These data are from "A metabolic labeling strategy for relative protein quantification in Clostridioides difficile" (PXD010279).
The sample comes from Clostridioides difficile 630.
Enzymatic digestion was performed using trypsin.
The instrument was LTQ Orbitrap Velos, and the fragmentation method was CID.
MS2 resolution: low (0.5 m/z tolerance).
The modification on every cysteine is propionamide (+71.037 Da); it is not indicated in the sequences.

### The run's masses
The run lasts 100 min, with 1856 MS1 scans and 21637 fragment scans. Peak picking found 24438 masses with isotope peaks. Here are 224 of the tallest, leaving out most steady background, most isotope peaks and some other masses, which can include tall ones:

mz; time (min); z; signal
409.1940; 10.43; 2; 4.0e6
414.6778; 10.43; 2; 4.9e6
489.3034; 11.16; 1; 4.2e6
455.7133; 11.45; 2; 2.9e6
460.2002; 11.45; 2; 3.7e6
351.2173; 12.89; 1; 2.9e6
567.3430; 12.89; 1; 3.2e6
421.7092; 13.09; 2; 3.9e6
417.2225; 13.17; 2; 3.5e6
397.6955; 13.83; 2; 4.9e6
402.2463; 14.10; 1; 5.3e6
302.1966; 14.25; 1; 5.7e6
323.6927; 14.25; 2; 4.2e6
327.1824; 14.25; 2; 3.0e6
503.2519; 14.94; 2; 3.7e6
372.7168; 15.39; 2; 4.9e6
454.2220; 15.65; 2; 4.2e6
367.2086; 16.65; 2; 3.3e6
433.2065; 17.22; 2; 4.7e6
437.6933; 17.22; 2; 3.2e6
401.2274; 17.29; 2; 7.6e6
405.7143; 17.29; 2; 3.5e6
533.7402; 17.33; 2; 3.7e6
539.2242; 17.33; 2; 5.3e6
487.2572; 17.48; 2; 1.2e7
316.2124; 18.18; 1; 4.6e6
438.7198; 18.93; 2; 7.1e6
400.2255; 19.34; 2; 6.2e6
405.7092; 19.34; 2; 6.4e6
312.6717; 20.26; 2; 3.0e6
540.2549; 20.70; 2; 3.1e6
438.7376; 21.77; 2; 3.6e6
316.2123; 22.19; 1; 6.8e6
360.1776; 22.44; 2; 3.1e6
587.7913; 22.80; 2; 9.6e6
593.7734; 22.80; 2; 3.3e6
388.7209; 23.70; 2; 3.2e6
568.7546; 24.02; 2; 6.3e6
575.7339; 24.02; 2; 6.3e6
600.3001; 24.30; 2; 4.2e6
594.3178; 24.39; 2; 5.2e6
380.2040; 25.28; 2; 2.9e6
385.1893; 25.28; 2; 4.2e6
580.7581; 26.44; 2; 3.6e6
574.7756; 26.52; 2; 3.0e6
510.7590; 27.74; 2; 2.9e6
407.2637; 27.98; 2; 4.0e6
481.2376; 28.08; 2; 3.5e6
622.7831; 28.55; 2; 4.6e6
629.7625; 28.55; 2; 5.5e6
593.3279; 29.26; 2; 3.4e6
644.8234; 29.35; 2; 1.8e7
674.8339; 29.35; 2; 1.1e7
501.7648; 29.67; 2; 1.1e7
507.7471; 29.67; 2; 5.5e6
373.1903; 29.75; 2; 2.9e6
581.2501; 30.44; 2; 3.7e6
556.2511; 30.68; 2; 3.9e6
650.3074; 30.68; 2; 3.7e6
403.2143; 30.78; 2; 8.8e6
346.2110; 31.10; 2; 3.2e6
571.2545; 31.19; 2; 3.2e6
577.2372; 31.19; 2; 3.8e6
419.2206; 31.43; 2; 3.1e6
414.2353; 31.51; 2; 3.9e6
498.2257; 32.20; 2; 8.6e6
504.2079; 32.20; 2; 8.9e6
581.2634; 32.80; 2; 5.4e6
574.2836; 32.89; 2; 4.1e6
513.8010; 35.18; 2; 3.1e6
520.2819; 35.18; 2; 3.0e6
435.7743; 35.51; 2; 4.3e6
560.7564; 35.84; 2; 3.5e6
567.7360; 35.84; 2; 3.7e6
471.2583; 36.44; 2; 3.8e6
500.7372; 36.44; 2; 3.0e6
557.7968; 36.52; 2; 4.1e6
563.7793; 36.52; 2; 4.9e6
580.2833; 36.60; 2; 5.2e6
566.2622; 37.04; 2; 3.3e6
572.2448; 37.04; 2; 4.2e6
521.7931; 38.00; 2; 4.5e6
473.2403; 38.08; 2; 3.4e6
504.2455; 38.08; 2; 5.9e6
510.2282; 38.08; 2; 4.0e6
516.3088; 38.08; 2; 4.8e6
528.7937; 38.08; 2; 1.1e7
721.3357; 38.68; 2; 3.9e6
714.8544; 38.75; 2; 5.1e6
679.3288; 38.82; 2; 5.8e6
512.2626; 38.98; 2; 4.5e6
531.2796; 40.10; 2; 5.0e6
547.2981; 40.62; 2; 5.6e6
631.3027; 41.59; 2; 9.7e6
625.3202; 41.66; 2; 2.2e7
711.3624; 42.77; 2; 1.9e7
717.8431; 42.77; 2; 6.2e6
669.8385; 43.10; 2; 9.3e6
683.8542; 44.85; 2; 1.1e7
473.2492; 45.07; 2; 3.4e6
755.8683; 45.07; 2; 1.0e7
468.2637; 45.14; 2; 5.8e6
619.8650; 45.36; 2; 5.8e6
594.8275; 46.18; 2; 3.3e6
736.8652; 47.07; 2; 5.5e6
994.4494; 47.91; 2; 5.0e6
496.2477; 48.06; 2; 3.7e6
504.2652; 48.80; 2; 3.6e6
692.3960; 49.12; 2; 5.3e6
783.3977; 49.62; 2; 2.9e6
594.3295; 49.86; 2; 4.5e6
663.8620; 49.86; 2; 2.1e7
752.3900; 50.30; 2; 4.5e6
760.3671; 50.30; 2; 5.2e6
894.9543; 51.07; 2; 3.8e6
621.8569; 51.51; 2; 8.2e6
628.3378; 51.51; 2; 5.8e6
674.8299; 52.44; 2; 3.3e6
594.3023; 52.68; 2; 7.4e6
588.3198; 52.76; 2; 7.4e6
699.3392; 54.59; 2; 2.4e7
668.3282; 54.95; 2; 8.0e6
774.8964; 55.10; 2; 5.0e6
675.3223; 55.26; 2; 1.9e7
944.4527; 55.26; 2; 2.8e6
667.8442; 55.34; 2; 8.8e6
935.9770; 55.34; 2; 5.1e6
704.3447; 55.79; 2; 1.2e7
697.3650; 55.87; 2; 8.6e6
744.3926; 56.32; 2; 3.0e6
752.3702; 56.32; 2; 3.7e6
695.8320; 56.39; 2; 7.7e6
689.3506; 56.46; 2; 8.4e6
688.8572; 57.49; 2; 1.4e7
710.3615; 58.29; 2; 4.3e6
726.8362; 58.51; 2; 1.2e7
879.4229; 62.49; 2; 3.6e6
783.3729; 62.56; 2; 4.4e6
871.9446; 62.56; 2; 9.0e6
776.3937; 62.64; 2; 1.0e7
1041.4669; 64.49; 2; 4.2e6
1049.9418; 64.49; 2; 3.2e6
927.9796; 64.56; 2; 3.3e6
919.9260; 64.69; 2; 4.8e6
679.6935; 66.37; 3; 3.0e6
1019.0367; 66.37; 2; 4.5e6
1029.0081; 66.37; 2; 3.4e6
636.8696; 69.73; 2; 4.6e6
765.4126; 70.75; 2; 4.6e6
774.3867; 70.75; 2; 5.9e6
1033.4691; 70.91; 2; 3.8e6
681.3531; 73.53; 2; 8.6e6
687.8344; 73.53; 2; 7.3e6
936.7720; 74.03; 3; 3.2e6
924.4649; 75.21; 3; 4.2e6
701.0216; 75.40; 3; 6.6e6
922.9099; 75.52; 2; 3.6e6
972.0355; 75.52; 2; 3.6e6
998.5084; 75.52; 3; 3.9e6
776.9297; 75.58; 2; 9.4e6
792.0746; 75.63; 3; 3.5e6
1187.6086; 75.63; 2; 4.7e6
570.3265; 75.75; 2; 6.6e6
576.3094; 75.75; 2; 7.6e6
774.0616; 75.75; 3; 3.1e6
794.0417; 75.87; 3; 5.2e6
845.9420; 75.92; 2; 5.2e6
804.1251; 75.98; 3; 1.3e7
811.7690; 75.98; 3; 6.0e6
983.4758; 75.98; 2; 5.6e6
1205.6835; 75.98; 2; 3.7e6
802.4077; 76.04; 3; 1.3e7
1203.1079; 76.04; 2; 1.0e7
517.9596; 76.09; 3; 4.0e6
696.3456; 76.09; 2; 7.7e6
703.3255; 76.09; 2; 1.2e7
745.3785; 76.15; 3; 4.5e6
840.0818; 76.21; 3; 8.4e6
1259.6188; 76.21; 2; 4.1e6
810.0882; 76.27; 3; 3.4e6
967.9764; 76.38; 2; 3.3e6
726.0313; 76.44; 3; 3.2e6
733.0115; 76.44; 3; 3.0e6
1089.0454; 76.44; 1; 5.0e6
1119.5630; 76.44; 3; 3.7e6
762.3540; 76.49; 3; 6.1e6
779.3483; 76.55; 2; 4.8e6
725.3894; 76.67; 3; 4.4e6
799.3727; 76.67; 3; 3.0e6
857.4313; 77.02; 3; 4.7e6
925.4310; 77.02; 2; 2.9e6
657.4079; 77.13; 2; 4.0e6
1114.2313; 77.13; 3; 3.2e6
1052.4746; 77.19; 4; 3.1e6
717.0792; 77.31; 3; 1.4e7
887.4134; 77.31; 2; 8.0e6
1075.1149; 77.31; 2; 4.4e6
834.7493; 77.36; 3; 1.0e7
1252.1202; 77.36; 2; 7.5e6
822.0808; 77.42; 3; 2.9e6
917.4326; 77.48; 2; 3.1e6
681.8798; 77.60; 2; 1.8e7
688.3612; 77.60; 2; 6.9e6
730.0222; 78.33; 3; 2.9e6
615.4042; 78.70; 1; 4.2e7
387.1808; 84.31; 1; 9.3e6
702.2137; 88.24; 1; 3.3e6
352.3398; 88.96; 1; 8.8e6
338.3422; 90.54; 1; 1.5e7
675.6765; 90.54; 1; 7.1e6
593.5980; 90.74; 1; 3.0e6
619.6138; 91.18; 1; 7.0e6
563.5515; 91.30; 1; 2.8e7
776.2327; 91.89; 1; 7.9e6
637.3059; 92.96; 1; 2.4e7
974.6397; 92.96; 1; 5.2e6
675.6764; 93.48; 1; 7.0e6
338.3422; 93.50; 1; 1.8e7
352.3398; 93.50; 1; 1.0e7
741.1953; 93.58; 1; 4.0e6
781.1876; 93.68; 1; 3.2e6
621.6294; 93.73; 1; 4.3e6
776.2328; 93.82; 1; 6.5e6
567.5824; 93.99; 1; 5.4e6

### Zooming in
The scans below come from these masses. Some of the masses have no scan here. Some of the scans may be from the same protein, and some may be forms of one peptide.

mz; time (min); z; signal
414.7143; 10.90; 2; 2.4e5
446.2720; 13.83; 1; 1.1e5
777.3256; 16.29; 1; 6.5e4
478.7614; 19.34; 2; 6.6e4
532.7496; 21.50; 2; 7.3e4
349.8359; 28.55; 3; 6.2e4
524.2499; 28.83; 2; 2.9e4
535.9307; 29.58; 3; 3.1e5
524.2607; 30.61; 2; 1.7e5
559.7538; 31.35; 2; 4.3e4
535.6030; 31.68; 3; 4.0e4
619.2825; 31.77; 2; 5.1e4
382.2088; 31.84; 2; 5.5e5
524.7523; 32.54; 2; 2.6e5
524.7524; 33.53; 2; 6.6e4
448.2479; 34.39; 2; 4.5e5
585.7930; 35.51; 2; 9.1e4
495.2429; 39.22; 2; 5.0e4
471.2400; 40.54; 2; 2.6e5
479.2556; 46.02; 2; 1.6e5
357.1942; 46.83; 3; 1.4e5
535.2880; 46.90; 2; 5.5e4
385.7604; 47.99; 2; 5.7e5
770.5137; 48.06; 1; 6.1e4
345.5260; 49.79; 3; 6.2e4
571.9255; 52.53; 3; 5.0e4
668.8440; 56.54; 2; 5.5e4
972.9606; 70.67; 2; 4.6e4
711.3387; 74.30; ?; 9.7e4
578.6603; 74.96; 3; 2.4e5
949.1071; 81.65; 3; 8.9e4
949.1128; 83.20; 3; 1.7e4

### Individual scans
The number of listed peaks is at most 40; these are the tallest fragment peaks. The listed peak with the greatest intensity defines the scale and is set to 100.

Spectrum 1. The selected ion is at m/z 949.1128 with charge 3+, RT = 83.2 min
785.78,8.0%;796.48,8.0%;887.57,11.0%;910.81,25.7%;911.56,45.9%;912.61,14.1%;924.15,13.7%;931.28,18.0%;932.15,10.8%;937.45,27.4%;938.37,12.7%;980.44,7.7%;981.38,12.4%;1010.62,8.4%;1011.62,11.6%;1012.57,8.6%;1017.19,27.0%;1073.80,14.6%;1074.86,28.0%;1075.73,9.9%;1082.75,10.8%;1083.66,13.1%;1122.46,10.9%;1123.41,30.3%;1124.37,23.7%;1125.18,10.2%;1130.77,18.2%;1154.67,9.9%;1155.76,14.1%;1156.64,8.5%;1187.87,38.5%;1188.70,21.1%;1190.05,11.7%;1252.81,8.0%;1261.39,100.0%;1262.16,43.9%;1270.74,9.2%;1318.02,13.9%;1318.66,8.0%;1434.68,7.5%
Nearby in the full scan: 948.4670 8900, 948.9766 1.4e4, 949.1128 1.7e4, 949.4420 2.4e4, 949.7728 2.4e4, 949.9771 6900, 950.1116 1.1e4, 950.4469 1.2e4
Explained peaks:
785.78	y12^2+
796.48	b7-17
911.56	y22^3+
924.15	y14^2+
937.45	y7
938.37	y7 M+1
981.38	y15^2+ or b9-18
1017.19	y16^2+
1073.80	y17^2+
1130.77	y18^2+
1187.87	y19^2+
1261.39	y20^2+
1270.74	y10 or b21-18^2+
1318.02	y21^2+
Plausible peptides: {"NPIFNNIADFEHYGYLFEDEEIR": "99%"}

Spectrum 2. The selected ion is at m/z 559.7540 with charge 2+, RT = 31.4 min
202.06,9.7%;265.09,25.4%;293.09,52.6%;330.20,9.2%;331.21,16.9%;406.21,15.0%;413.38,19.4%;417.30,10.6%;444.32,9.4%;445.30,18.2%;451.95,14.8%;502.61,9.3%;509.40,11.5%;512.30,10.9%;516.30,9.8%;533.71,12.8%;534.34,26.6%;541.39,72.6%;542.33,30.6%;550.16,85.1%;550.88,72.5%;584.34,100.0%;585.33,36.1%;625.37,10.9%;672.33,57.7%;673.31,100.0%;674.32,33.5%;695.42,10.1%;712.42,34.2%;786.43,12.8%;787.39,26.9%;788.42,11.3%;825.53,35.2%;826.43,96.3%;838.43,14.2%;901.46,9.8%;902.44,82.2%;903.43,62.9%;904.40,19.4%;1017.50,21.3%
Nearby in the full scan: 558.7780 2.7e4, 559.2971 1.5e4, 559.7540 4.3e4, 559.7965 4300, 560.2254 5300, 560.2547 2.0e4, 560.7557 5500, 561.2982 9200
Explained peaks:
265.09	a2
293.09	b2
512.30	y4
550.88	prec-18^2+
625.37	y5
695.42	y6-17
712.42	y6
826.43	y7
Plausible peptides: {"YENSIDSYK": "75%", "something unlisted": "25%"}

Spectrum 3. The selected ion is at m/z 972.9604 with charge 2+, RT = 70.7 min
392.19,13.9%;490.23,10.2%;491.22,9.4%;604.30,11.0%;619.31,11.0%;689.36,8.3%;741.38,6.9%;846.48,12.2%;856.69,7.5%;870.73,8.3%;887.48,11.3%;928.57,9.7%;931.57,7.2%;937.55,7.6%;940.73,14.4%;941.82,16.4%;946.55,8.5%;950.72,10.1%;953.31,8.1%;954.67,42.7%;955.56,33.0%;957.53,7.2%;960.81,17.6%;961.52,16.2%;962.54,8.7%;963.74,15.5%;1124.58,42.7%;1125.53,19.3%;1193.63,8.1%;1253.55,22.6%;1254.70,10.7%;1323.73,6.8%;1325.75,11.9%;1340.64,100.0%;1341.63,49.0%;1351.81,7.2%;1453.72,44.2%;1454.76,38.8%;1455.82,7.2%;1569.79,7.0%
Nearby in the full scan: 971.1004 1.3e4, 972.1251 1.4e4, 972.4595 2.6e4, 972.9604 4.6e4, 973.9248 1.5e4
Explained peaks:
392.19	b3
490.23	y4
604.30	b5
619.31	y5
846.48	y7
961.52	y8
962.54	y8 M+1
963.74	prec-18^2+
1124.58	y9
1125.53	y9 M+1
1253.55	y10
1254.70	y10 M+1
1323.73	y11-17
1325.75	b11
1340.64	y11
1341.63	y11 M+1
1453.72	y12
1569.79	b13
Plausible peptides: {"YDLVISEYDNIEDVEK picked at isotope +1": "99%"}

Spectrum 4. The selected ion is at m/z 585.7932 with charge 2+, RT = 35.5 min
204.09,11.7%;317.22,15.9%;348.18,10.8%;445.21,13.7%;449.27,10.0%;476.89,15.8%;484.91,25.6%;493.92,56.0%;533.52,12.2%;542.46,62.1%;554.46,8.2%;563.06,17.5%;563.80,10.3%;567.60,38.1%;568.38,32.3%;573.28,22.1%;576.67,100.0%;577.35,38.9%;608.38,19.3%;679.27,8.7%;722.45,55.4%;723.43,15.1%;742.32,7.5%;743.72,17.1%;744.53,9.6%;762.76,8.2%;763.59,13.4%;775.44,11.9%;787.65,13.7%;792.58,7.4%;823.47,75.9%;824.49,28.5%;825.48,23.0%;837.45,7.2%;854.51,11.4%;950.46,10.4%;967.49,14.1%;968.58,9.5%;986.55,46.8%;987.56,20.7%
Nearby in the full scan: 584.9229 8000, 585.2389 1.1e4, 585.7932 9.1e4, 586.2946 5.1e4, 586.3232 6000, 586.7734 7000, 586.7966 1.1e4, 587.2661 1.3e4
Explained peaks:
204.09	y2
317.22	y3
348.18	b3
445.21	y4
449.27	b4
484.91	y8-18^2+
493.92	y8^2+
542.46	y9^2+
576.67	prec-18^2+
608.38	y5
722.45	y6
723.43	y6 M+1
823.47	y7
824.49	y7 M+1
837.45	b7-17
854.51	b7
950.46	b8-17
967.49	b8
968.58	b8 M+1
986.55	y8
987.56	y8 M+1
Plausible peptides: {"SPYTNYQIGK": "85%", "SPYTNYQLGK": "15%"}

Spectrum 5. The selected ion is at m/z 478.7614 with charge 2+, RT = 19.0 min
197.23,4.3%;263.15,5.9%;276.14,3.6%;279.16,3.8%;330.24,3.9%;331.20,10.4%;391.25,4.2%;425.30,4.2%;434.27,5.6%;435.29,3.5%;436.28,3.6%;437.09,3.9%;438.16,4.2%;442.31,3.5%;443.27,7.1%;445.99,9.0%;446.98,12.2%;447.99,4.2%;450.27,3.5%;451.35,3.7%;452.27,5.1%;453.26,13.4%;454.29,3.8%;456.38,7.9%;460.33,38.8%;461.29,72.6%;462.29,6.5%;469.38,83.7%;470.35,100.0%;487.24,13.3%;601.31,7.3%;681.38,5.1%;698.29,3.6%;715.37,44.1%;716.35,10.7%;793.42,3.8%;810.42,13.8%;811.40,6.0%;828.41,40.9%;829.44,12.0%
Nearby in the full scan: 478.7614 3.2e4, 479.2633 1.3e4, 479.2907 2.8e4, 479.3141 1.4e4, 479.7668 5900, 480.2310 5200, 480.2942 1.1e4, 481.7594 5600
Explained peaks:
276.14	y2
442.31	a4
452.27	b4-18
453.26	b4-17
454.29	b4-17 M+1
469.38	prec-18^2+
487.24	y4
601.31	y5
681.38	b6
698.29	y6-17
715.37	y6
716.35	y6 M+1
793.42	b7-17
810.42	b7
828.41	y7
829.44	y7 M+1
Plausible peptides: {"KINNPNEK": "99%"}

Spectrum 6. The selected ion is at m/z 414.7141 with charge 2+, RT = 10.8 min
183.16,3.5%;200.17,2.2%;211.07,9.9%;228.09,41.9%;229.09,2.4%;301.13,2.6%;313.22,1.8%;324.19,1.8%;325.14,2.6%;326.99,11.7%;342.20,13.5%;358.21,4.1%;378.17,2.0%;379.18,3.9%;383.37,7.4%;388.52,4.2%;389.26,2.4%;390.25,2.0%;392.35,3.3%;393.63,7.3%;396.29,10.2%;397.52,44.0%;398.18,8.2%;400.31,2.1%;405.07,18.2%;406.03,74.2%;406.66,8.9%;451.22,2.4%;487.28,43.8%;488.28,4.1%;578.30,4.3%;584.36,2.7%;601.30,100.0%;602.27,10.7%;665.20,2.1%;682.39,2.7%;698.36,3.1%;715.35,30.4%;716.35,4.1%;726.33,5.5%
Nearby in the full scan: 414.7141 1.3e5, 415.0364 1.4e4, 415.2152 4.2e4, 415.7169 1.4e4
Against scan 5, this peptide measures about 128.09 Da lighter. The peaks in common include that scan's y4, y5 and y6. Shifted by that mass: that scan's b7 to 682.39 (b6 here).
Explained peaks:
200.17	a2
211.07	b2-17
228.09	b2
301.13	y5^2+
324.19	b3-18
325.14	b3-17
342.20	b3
358.21	y6^2+
390.25	y3
406.03	prec-18^2+
406.66	prec-17^2+
487.28	y4
488.28	y4 M+1
584.36	y5-17
601.30	y5
602.27	y5 M+1
682.39	b6
698.36	y6-17
715.35	y6
716.35	y6 M+1
Plausible peptides: {"INNPNEK": "99%"}

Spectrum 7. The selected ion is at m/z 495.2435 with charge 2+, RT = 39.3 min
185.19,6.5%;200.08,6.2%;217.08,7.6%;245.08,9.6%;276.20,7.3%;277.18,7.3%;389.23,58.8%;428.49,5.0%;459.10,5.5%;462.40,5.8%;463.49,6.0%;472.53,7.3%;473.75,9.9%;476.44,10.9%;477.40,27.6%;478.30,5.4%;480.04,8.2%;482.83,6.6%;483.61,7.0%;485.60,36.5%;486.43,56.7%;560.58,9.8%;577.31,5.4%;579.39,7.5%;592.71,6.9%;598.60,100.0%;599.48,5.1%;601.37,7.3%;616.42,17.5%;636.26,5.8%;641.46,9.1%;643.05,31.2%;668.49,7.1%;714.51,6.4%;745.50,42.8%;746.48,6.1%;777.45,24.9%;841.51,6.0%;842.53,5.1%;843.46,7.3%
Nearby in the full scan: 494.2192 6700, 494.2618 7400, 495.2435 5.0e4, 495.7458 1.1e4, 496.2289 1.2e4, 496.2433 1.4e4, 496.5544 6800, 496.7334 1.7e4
Explained peaks:
217.08	a2
245.08	b2
276.20	y2
389.23	y3
486.43	prec-18^2+
601.37	b5
616.42	y5
714.51	b6
745.50	y6
746.48	y6 M+1
843.46	b7
Plausible peptides: {"N(+0.98)EENILEK": "95%"}

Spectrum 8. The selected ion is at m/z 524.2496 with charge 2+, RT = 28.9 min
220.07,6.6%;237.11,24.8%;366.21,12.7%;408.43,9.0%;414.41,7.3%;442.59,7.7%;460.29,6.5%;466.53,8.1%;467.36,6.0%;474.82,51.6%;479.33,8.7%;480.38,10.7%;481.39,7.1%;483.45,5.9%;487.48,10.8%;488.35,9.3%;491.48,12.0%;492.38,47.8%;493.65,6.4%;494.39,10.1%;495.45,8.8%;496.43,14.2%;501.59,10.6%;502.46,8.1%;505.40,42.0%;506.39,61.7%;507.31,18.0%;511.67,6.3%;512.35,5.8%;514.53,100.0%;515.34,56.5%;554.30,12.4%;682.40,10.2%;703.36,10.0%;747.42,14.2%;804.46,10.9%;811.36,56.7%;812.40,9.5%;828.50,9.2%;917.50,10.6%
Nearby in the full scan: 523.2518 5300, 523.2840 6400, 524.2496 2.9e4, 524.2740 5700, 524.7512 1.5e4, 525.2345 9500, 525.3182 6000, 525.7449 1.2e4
Explained peaks:
237.11	b2
366.21	b3
474.82	y7^2+
494.39	b4
554.30	y4
682.40	y5
811.36	y6
812.40	y6 M+1
Plausible peptides: {"VHEQPM(+15.99)YK": "99%"}

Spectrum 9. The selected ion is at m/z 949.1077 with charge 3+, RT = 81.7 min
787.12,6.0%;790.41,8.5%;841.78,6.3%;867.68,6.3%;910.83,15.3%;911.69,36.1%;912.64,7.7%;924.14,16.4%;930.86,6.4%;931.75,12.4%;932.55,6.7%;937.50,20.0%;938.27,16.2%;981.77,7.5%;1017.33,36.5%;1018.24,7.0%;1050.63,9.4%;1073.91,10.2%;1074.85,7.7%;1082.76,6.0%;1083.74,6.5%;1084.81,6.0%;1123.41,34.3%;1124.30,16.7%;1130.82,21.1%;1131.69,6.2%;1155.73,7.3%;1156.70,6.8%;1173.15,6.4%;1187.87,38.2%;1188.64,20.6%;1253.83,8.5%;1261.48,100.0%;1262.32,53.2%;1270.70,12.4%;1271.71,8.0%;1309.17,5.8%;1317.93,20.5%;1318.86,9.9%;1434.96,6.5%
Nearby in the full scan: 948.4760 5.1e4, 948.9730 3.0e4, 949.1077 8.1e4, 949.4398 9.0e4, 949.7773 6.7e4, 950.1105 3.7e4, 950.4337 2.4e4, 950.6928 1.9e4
The same precursor as scan 1, but 2 min earlier. Recurring here: scan 1's y7, y14^2+, y16^2+, y17^2+, y18^2+, y19^2+, y20^2+ and y21^2+.
Explained peaks:
790.41	y6
924.14	y14^2+
937.50	y7
1017.33	y16^2+
1050.63	y8
1073.91	y17^2+
1130.82	y18^2+
1187.87	y19^2+
1261.48	y20^2+
1270.70	y10
1271.71	y10 M+1
1317.93	y21^2+
Plausible peptides: {"NPIFNNIADFEHYGYLFEDEEIR": "99%"}

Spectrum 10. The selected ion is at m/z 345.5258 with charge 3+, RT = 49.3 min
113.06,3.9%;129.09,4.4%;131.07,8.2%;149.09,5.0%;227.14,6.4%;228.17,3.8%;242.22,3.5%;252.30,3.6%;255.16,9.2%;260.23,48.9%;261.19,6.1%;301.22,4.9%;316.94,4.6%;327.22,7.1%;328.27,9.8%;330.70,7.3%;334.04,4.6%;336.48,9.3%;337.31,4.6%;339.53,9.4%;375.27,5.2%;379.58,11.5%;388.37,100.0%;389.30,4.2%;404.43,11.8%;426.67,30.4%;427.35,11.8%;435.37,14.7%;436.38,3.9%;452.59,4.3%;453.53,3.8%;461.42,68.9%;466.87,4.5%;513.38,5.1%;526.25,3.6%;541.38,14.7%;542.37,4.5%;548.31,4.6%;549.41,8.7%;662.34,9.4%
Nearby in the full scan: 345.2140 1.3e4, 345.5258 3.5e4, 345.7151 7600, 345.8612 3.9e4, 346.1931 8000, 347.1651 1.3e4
Explained peaks:
129.09	y1-18
131.07	y2^2+
242.22	y2-18
260.23	y2
330.70	b5^2+
339.53	prec-18^3+
375.27	y3
379.58	b6-18^2+ or b6-17^2+
388.37	b6^2+
404.43	y6^2+
461.42	y7^2+
Plausible peptides: {"LNRFEDIK": "99%"}

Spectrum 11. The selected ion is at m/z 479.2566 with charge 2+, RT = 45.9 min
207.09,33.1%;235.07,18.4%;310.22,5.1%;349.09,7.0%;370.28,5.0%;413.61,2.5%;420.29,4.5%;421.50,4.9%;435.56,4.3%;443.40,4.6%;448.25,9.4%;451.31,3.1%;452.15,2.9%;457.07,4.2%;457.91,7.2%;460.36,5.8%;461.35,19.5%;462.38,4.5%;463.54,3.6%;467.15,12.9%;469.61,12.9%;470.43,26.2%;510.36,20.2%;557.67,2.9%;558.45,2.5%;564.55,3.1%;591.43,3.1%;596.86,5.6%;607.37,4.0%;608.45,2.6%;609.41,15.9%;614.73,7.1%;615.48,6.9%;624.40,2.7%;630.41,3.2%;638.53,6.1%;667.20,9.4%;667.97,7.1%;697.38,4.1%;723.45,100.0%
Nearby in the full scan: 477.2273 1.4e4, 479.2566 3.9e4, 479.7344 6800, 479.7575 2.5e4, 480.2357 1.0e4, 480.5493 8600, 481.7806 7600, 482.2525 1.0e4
Explained peaks:
207.09	a2
235.07	b2
310.22	y2
349.09	b3
420.29	a4
448.25	b4
470.43	prec-18^2+
510.36	y4
591.43	y5-18
609.41	y5
630.41	b6-18
723.45	y6
Plausible peptides: {"SFNVSIYK": "99%"}

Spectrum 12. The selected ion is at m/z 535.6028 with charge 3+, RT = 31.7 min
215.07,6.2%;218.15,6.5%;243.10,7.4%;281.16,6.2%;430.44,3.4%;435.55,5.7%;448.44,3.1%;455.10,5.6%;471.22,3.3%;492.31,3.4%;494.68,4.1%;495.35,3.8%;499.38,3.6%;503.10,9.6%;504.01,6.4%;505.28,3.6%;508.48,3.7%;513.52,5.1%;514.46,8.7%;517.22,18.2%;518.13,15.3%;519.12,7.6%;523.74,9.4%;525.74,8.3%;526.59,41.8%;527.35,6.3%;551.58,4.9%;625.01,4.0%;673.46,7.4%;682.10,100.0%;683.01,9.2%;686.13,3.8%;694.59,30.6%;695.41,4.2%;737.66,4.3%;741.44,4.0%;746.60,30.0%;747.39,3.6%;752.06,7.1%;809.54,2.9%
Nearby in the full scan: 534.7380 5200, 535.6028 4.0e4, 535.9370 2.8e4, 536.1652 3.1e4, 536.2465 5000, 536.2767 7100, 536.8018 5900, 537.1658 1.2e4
Explained peaks:
215.07	a2
218.15	y2
243.10	b2
514.46	b9-18^2+
523.74	b9^2+
551.58	y10^2+
625.01	y11^2+
682.10	y12^2+
694.59	b12^2+
746.60	y13^2+
Plausible peptides: {"IENM(+15.99)IENGKINDAK": "99%"}

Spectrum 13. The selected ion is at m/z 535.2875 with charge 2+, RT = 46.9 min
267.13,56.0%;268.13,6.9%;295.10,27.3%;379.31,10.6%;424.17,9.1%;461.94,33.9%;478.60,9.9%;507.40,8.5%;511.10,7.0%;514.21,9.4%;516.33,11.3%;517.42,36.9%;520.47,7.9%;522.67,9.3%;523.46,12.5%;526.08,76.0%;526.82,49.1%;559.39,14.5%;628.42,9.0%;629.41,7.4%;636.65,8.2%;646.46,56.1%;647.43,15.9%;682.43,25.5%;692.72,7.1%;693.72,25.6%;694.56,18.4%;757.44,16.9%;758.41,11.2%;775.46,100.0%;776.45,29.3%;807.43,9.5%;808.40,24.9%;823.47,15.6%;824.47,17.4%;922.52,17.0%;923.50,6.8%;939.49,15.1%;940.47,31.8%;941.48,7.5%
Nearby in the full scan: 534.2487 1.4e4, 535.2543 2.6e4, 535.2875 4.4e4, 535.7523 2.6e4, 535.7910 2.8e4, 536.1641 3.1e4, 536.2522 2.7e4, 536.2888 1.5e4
Explained peaks:
267.13	a2
295.10	b2
424.17	b3
461.94	y8^2+
511.10	b4
526.08	prec-18^2+
559.39	y5
628.42	y6-18
646.46	y6
647.43	y6 M+1
757.44	y7-18
775.46	y7
776.45	y7 M+1
922.52	y8
923.50	b8
Plausible peptides: {"FFESGLNKK": "99%"}

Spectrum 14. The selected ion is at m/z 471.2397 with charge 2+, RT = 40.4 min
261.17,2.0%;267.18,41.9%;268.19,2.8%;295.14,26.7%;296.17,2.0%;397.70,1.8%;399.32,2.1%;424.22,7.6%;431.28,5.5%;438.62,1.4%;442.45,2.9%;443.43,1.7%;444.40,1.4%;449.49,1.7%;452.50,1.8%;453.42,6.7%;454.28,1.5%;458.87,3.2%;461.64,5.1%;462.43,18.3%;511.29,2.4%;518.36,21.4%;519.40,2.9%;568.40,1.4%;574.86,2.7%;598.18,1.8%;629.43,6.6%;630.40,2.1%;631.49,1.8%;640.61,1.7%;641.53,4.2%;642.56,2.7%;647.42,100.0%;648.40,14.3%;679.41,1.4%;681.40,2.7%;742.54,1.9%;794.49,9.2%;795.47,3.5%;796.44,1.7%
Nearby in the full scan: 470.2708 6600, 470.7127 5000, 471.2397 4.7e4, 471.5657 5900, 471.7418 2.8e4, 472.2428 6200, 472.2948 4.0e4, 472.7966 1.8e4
Relative to scan 13, the neutral mass is about 128.10 Da lighter. Shared peaks include scan 13's b2, b3 and b4. Shifted by that mass: that scan's b8 to 795.47 (b7 here), y5 to 431.28 (y4 here), y6 to 518.36 (y5 here), y7 to 647.42 (y6 here), y8 to 794.49 (y7 here).
Explained peaks:
261.17	y2
267.18	a2
295.14	b2
424.22	b3
431.28	y4
462.43	prec-18^2+
511.29	b4
518.36	y5
519.40	y5 M+1
629.43	y6-18
647.42	y6
648.40	y6 M+1
681.40	b6
794.49	y7
795.47	b7
796.44	b7 M+1
Plausible peptides: {"FFESGLNK": "99%"}

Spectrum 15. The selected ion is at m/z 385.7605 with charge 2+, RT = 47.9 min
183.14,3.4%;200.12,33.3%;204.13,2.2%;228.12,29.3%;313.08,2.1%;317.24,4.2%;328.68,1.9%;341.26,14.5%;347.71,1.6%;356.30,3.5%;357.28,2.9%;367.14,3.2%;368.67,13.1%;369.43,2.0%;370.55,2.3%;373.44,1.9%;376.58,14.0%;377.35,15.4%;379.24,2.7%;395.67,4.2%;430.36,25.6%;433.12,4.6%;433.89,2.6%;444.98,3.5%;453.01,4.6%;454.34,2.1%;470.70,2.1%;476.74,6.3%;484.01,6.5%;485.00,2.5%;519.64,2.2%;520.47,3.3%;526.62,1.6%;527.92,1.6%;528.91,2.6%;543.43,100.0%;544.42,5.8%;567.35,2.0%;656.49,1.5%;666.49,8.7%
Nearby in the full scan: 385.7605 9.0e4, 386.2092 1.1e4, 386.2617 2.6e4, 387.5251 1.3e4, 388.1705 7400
Explained peaks:
200.12	a2
204.13	y2
228.12	b2
317.24	y3
341.26	b3
376.58	prec-18^2+
430.36	y4
454.34	b4
543.43	y5
544.42	y5 M+1
567.35	b5
Plausible peptides: {"NLIILGK": "98%"}

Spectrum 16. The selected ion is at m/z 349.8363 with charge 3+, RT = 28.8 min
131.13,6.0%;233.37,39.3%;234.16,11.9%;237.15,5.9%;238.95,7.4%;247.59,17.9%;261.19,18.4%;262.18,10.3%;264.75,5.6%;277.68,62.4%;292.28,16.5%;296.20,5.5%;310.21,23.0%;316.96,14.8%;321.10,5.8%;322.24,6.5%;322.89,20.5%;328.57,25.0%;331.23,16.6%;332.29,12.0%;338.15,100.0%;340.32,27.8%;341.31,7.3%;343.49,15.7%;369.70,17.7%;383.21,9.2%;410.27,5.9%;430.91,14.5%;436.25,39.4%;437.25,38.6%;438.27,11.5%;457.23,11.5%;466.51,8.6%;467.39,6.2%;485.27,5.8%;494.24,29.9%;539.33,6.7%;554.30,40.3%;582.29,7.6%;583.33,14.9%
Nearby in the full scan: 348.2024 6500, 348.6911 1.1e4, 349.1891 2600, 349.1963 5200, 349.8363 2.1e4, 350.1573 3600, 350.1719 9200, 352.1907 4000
Same neutral mass as scan 8, in a different charge state and at about the same time. Shared peaks include scan 8's b2, b4 and y4.
Explained peaks:
237.15	b2
247.59	b4^2+
277.68	y4^2+
292.28	y2-18
296.20	b5^2+
310.21	y2
316.96	y7^3+
338.15	a3
369.70	b6^2+
457.23	y3
494.24	b4
554.30	y4
Plausible peptides: {"VHEQPM(+15.99)YK": "95%"}

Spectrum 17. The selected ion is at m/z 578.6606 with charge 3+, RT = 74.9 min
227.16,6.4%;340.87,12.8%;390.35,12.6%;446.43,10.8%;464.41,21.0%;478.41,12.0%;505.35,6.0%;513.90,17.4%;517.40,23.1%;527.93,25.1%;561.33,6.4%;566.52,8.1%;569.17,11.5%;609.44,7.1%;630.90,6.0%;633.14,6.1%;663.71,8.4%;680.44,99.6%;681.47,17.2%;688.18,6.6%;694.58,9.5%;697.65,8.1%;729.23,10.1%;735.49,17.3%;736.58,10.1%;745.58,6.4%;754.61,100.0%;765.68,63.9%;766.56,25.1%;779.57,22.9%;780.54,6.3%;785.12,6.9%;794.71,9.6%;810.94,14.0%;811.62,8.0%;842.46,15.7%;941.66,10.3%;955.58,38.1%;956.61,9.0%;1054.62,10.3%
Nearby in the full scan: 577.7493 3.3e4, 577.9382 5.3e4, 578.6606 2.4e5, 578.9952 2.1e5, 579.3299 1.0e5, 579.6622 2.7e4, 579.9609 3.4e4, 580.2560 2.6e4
Explained peaks:
227.16	b2
340.87	y6^2+
390.35	y7^2+
446.43	y4
478.41	b8^2+
517.40	y5
527.93	b9^2+
609.44	b10^2+
633.14	y11^2+
680.44	y6
681.47	y6 M+1
697.65	y12^2+
745.58	y13-18^2+
754.61	y13^2+
779.57	y7
780.54	y7 M+1
794.71	b14^2+
810.94	y14^2+
842.46	b7
955.58	b8
956.61	b8 M+1
1054.62	b9
Plausible peptides: {"ILNEEKDIVYASVIK": "99%"}

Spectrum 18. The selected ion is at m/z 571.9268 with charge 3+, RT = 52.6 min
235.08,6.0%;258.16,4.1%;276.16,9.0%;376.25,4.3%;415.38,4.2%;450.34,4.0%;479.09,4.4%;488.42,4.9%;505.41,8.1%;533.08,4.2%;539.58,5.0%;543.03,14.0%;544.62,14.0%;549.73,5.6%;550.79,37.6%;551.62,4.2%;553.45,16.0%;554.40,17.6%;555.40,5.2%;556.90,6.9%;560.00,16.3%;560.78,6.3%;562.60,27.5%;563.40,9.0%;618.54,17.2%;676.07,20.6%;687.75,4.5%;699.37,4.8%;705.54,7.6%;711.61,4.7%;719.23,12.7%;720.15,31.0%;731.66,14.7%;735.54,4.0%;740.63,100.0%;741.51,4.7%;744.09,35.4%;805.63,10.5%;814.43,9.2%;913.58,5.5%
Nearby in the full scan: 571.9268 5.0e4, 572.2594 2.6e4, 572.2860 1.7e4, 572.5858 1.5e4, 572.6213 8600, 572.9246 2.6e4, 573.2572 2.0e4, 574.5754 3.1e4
Explained peaks:
235.08	b2
258.16	y2-18
276.16	y2
479.09	b4
543.03	y13^3+
544.62	y9^2+
618.54	y10^2+
676.07	y11^2+
720.15	b12^2+
740.63	y12^2+
Plausible peptides: {"SM(+15.99)EDFINNIKDDEK": "90%"}

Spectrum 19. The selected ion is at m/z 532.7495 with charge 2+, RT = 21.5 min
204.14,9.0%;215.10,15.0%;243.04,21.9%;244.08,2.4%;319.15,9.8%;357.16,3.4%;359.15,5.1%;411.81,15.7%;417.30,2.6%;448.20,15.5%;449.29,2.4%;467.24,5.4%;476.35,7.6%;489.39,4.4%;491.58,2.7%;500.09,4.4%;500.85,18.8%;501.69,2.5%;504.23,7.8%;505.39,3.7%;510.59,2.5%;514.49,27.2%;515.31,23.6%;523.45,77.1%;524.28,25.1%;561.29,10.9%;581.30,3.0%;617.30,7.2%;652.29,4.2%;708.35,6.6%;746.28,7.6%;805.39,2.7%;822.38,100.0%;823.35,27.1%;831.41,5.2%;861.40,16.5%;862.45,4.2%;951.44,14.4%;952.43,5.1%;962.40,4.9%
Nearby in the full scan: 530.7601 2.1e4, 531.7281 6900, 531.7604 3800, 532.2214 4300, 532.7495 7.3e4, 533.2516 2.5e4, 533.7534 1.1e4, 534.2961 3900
Explained peaks:
204.14	y2
215.10	a2
243.04	b2
319.15	y3
357.16	b3
411.81	y7^2+
448.20	y4
449.29	y4 M+1
467.24	y8-18^2+
504.23	b4
523.45	prec-18^2+
561.29	y5
617.30	b5
708.35	y6
746.28	b6
805.39	y7-17
822.38	y7
823.35	y7 M+1
861.40	b7
862.45	b7 M+1
951.44	y8
952.43	y8 M+1
Plausible peptides: {"IENM(+15.99)IEN(+0.98)GK": "99%"}

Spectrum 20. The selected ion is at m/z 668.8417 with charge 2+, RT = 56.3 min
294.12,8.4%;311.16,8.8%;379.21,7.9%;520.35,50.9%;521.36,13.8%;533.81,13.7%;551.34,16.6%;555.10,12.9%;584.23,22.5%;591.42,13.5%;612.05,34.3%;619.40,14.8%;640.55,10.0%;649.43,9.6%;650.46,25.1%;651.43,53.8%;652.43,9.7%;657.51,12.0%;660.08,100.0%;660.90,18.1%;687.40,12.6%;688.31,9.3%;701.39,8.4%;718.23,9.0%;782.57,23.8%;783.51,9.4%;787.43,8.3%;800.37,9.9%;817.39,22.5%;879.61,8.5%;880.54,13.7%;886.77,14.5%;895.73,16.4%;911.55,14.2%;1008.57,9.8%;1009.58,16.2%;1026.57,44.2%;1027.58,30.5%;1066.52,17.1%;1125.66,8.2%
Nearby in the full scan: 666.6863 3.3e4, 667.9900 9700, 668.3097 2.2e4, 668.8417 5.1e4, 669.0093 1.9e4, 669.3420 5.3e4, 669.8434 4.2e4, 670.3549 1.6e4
Explained peaks:
294.12	b3-17
311.16	b3
520.35	y4
521.36	y4 M+1
612.05	y10^2+
619.40	y5
660.08	prec-18^2+
701.39	b6-17
718.23	b6
782.57	y6
783.51	y6 M+1
800.37	b7-17
817.39	b7
911.55	y7
1008.57	y8-18
1009.58	b9-18
1026.57	y8
1125.66	y9
Plausible peptides: {"NPVDEYVPLYK": "99%"}

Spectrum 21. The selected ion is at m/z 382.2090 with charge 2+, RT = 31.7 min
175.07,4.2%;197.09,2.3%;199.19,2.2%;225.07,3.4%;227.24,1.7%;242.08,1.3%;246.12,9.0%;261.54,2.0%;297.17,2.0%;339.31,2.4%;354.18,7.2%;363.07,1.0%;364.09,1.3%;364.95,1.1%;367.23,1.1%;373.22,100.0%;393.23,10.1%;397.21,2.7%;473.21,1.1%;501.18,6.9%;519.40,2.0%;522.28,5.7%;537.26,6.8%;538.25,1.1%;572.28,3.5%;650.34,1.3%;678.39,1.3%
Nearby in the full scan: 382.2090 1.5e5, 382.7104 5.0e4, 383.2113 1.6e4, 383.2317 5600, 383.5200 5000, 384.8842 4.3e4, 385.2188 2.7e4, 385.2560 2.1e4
Explained peaks:
339.31	b4-17
373.22	prec-18^2+
522.28	y4
Plausible peptides: {"IGANFNK": "65%", "something unlisted": "35%"}

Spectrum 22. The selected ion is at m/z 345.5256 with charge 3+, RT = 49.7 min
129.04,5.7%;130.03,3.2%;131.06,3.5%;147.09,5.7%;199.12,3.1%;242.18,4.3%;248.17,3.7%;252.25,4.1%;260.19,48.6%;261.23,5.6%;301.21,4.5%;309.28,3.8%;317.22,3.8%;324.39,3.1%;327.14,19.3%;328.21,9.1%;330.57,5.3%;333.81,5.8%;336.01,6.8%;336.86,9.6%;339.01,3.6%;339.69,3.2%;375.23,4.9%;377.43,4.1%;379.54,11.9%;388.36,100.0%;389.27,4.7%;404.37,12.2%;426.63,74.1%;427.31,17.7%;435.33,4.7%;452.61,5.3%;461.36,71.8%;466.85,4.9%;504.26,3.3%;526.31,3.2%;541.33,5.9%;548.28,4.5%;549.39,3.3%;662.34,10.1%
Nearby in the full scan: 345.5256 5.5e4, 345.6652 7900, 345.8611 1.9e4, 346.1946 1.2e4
Same precursor as scan 10 and at about the same time. Recurring here: that scan's b6^2+, y2, y3, y6^2+ and y7^2+.
Explained peaks:
147.09	y1
242.18	y2-18
260.19	y2
375.23	y3
379.54	b6-18^2+ or b6-17^2+
388.36	b6^2+
404.37	y6^2+
461.36	y7^2+
504.26	y4
Plausible peptides: {"LNRFEDIK": "99%"}

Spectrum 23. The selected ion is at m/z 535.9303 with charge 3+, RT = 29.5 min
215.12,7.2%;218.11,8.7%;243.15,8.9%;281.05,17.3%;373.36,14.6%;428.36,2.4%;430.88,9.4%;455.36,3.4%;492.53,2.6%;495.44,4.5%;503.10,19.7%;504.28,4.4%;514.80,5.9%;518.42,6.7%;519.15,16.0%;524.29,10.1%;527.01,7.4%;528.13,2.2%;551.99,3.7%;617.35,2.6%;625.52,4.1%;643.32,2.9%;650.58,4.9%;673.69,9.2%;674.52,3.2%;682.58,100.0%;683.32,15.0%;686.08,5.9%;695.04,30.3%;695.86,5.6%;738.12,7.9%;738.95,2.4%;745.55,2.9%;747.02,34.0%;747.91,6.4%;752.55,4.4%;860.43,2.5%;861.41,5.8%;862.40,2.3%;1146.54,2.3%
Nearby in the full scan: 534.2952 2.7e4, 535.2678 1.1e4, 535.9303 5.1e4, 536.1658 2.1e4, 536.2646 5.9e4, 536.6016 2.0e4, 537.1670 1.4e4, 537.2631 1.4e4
Against scan 12, the neutral mass is about 0.98 Da heavier. Shared peaks include that scan's b2, b12^2+, y2, y10^2+, y12^2+ and y13^2+.
Explained peaks:
215.12	a2
218.11	y2
243.15	b2
281.05	y5^2+
373.36	y7^2+
430.88	y8^2+
455.36	y12^3+
495.44	y9^2+
514.80	b9-18^2+
551.99	y10^2+
617.35	b5
625.52	y11^2+
673.69	y12-18^2+ or y12-17^2+
682.58	y12^2+
695.04	b12^2+
745.55	y7
747.02	y13^2+
860.43	y8
861.41	b7
862.40	b7 M+1
Plausible peptides: {"IENM(+15.99)IEN(+0.98)GKINDAK": "98%"}

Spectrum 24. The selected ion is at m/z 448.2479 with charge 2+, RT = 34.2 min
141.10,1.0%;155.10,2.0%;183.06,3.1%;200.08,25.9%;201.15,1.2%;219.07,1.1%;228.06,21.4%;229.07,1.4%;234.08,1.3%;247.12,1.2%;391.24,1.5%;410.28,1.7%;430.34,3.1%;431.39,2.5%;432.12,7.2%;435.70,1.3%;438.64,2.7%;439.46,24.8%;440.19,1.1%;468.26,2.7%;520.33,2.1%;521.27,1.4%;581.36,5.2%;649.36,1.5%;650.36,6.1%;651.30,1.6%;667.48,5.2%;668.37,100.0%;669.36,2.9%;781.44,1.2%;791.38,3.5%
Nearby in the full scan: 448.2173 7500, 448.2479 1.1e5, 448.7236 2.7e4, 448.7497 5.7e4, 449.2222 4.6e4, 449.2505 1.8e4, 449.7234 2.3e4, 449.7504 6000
Explained peaks:
200.08	a2 or y2-18
228.06	b2
439.46	prec-18^2+
468.26	y4
581.36	y5
668.37	y6
669.36	y6 M+1
Plausible peptides: {"NISISYAK": "99%"}

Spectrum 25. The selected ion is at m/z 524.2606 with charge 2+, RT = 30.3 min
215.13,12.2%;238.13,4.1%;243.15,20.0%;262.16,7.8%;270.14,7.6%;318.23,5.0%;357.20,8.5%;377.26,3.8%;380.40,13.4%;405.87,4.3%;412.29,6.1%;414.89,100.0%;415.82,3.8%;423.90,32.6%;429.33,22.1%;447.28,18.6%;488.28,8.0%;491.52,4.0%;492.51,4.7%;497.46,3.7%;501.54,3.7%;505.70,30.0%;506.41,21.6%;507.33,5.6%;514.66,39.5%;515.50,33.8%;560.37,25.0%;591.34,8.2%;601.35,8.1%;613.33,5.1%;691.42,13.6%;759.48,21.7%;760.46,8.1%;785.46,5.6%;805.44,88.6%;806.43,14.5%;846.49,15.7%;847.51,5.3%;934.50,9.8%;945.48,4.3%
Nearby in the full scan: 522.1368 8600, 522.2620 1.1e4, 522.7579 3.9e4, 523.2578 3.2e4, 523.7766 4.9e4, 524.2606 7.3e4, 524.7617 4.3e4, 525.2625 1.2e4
Against scan 19, this peptide measures about 16.98 Da lighter. The peaks in common include that scan's b2 and b3. Shifted by that mass: that scan's y6 to 691.42, y7 to 805.44, y8 to 934.50.
Explained peaks:
215.13	a2 or y4-18^2+
243.15	b2
318.23	y3
357.20	b3
429.33	y4-18
447.28	y4
488.28	b4
560.37	y5
601.35	b5
691.42	y6
805.44	y7
806.43	y7 M+1
934.50	y8
Plausible peptides: {"IENMIENGK": "99%"}

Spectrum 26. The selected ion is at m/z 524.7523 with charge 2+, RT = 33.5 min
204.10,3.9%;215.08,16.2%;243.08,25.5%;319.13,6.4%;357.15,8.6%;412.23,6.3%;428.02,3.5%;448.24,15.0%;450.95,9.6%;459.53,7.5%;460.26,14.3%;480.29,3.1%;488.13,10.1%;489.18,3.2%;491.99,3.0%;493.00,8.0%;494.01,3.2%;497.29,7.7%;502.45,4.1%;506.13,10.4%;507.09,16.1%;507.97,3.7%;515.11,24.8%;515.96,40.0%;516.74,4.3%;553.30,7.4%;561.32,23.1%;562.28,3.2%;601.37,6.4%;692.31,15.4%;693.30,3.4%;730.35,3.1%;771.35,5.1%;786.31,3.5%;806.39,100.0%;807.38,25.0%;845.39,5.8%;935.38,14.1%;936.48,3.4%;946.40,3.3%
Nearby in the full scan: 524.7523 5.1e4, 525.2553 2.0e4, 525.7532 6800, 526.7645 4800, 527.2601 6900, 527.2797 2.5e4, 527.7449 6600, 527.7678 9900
Relative to scan 25, the neutral mass is about 0.98 Da heavier. Shared peaks include scan 25's b2, b3, b4 and b5.
Explained peaks:
204.10	y2
215.08	a2
243.08	b2
319.13	y3
357.15	b3
448.24	y4
460.26	a4
488.13	b4
489.18	b4 M+1
515.96	prec-18^2+
561.32	y5
562.28	y5 M+1
601.37	b5
692.31	y6
693.30	y6 M+1
730.35	b6
806.39	y7
807.38	y7 M+1
845.39	b7
935.38	y8
936.48	y8 M+1
Plausible peptides: {"IENMIEN(+0.98)GK": "99%"}

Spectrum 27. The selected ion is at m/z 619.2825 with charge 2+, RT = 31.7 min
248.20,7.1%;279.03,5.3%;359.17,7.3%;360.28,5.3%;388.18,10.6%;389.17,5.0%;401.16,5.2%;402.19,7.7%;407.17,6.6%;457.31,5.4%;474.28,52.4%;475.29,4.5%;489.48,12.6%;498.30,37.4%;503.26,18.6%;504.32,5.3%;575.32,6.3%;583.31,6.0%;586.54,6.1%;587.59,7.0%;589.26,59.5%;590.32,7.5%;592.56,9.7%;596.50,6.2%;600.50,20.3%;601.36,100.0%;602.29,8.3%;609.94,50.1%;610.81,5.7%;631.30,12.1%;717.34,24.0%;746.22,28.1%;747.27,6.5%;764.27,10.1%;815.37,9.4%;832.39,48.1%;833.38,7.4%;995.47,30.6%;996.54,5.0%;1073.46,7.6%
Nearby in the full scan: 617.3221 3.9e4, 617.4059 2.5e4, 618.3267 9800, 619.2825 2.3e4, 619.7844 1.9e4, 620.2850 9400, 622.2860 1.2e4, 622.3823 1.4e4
Explained peaks:
248.20	y2
388.18	b3-18
457.31	y4-17
474.28	y4
475.29	y4 M+1
489.48	y8-18^2+
498.30	y8^2+
503.26	b4-18
504.32	b4-18 M+1
589.26	y5
590.32	y5 M+1
609.94	prec-18^2+
631.30	b5-18
717.34	y6
746.22	b6-18
764.27	b6
815.37	y7-17
832.39	y7
995.47	y8
996.54	y8 M+1
1073.46	b9-18
Plausible peptides: {"ELYDQDPETK": "99%"}

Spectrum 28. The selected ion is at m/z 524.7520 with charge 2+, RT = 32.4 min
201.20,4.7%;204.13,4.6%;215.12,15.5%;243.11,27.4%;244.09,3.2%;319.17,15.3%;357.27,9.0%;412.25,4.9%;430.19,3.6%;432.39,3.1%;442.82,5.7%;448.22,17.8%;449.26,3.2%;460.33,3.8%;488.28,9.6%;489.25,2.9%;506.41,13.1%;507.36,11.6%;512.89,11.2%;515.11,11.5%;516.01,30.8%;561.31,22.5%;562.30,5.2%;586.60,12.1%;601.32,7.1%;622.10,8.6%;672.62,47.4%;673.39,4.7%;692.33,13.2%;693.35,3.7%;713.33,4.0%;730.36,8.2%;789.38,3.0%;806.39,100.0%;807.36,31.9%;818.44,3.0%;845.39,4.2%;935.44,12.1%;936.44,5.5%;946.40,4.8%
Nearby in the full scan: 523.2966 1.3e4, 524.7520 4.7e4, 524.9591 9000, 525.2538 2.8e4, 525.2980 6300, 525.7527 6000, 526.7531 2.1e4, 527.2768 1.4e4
The same precursor as scan 26. Recurring here: that scan's b7, y2, y3, y4, y5, y6, y7 and y8.
Explained peaks:
204.13	y2
215.12	a2
243.11	b2
319.17	y3
357.27	b3
430.19	y4-18
448.22	y4
449.26	y4 M+1
460.33	a4
488.28	b4
489.25	b4 M+1
516.01	prec-18^2+
561.31	y5
562.30	y5 M+1
601.32	b5
692.33	y6
693.35	y6 M+1
713.33	b6-17
730.36	b6
789.38	y7-17
806.39	y7
807.36	y7 M+1
845.39	b7
935.44	y8
936.44	y8 M+1
Plausible peptides: {"IENMIEN(+0.98)GK": "99%"}

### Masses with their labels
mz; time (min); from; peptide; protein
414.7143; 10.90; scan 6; INNPNEK; Glycosyltransferase (Q18CX6)
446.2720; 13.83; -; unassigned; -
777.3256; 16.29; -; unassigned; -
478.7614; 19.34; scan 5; KINNPNEK; Glycosyltransferase (Q18CX6)
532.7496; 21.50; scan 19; IENM(+15.99)IEN(+0.98)GK; Glycosyltransferase (Q18CX6)
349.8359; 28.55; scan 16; VHEQPM(+15.99)YK; Glycosyltransferase (Q18CX6)
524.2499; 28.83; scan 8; VHEQPM(+15.99)YK; Glycosyltransferase (Q18CX6)
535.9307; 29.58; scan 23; IENM(+15.99)IEN(+0.98)GKINDAK; Glycosyltransferase (Q18CX6)
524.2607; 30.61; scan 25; IENMIENGK; Glycosyltransferase (Q18CX6)
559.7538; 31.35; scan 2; YENSIDSYK (uncertain); Glycosyltransferase (Q18CX6), if the peptide is right
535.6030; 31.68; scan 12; IENM(+15.99)IENGKINDAK; Glycosyltransferase (Q18CX6)
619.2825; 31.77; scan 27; ELYDQDPETK; dnaE
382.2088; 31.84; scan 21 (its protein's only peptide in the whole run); IGANFNK (uncertain); Tetracycline resistance ribosomal protein TetB(P) (A0A7M4BJN6), if the peptide is right (rests on one peptide)
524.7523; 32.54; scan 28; IENMIEN(+0.98)GK; Glycosyltransferase (Q18CX6)
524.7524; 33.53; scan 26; IENMIEN(+0.98)GK; Glycosyltransferase (Q18CX6)
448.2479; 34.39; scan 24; NISISYAK; Glycosyltransferase (Q18CX6)
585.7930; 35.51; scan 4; SPYTNYQIGK; Glycosyltransferase (Q18CX6)
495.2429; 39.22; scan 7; N(+0.98)EENILEK; Glycosyltransferase (Q18CX6)
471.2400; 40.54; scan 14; FFESGLNK; Glycosyltransferase (Q18CX6)
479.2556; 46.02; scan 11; SFNVSIYK; Glycosyltransferase (Q18CX6)
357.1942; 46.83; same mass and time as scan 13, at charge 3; FFESGLNKK; Glycosyltransferase (Q18CX6)
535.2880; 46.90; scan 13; FFESGLNKK; Glycosyltransferase (Q18CX6)
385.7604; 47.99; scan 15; NLIILGK; Glycosyltransferase (Q18CX6)
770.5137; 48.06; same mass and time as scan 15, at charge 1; NLIILGK; Glycosyltransferase (Q18CX6)
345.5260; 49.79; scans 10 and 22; LNRFEDIK; Glycosyltransferase (Q18CX6)
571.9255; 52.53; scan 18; SM(+15.99)EDFINNIKDDEK; Glycosyltransferase (Q18CX6)
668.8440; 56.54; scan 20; NPVDEYVPLYK; dnaE
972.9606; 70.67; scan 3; YDLVISEYDNIEDVEK picked at isotope +1; Glycosyltransferase (Q18CX6)
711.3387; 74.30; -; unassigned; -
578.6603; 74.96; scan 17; ILNEEKDIVYASVIK; Glycosyltransferase (Q18CX6)
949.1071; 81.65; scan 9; NPIFNNIADFEHYGYLFEDEEIR; Glycosyltransferase (Q18CX6)
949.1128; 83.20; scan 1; NPIFNNIADFEHYGYLFEDEEIR; Glycosyltransferase (Q18CX6)

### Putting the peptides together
- Scans 1, 3, 4, 5, 6, 7, 8, 9, 10, 11, 12, 13, 14, 15, 16, 17, 18, 19, 22, 23, 24, 25, 26 and 28: 17 peptides of Glycosyltransferase (CD630_02400, Q18CX6). These scans cover residues 11-18, 70-77, 99-107, 146-176, 197-213, 339-354, 369-376, 395-408, 442-456, 490-497, 583-590 and 639-652 of its 713 residues. Scan 2 may belong here too.
- Scans 20 and 27: 2 peptides of DNA polymerase III subunit alpha (dnaE, Q180P3). These scans cover residues 480-489 and 517-527 of its 1189 residues.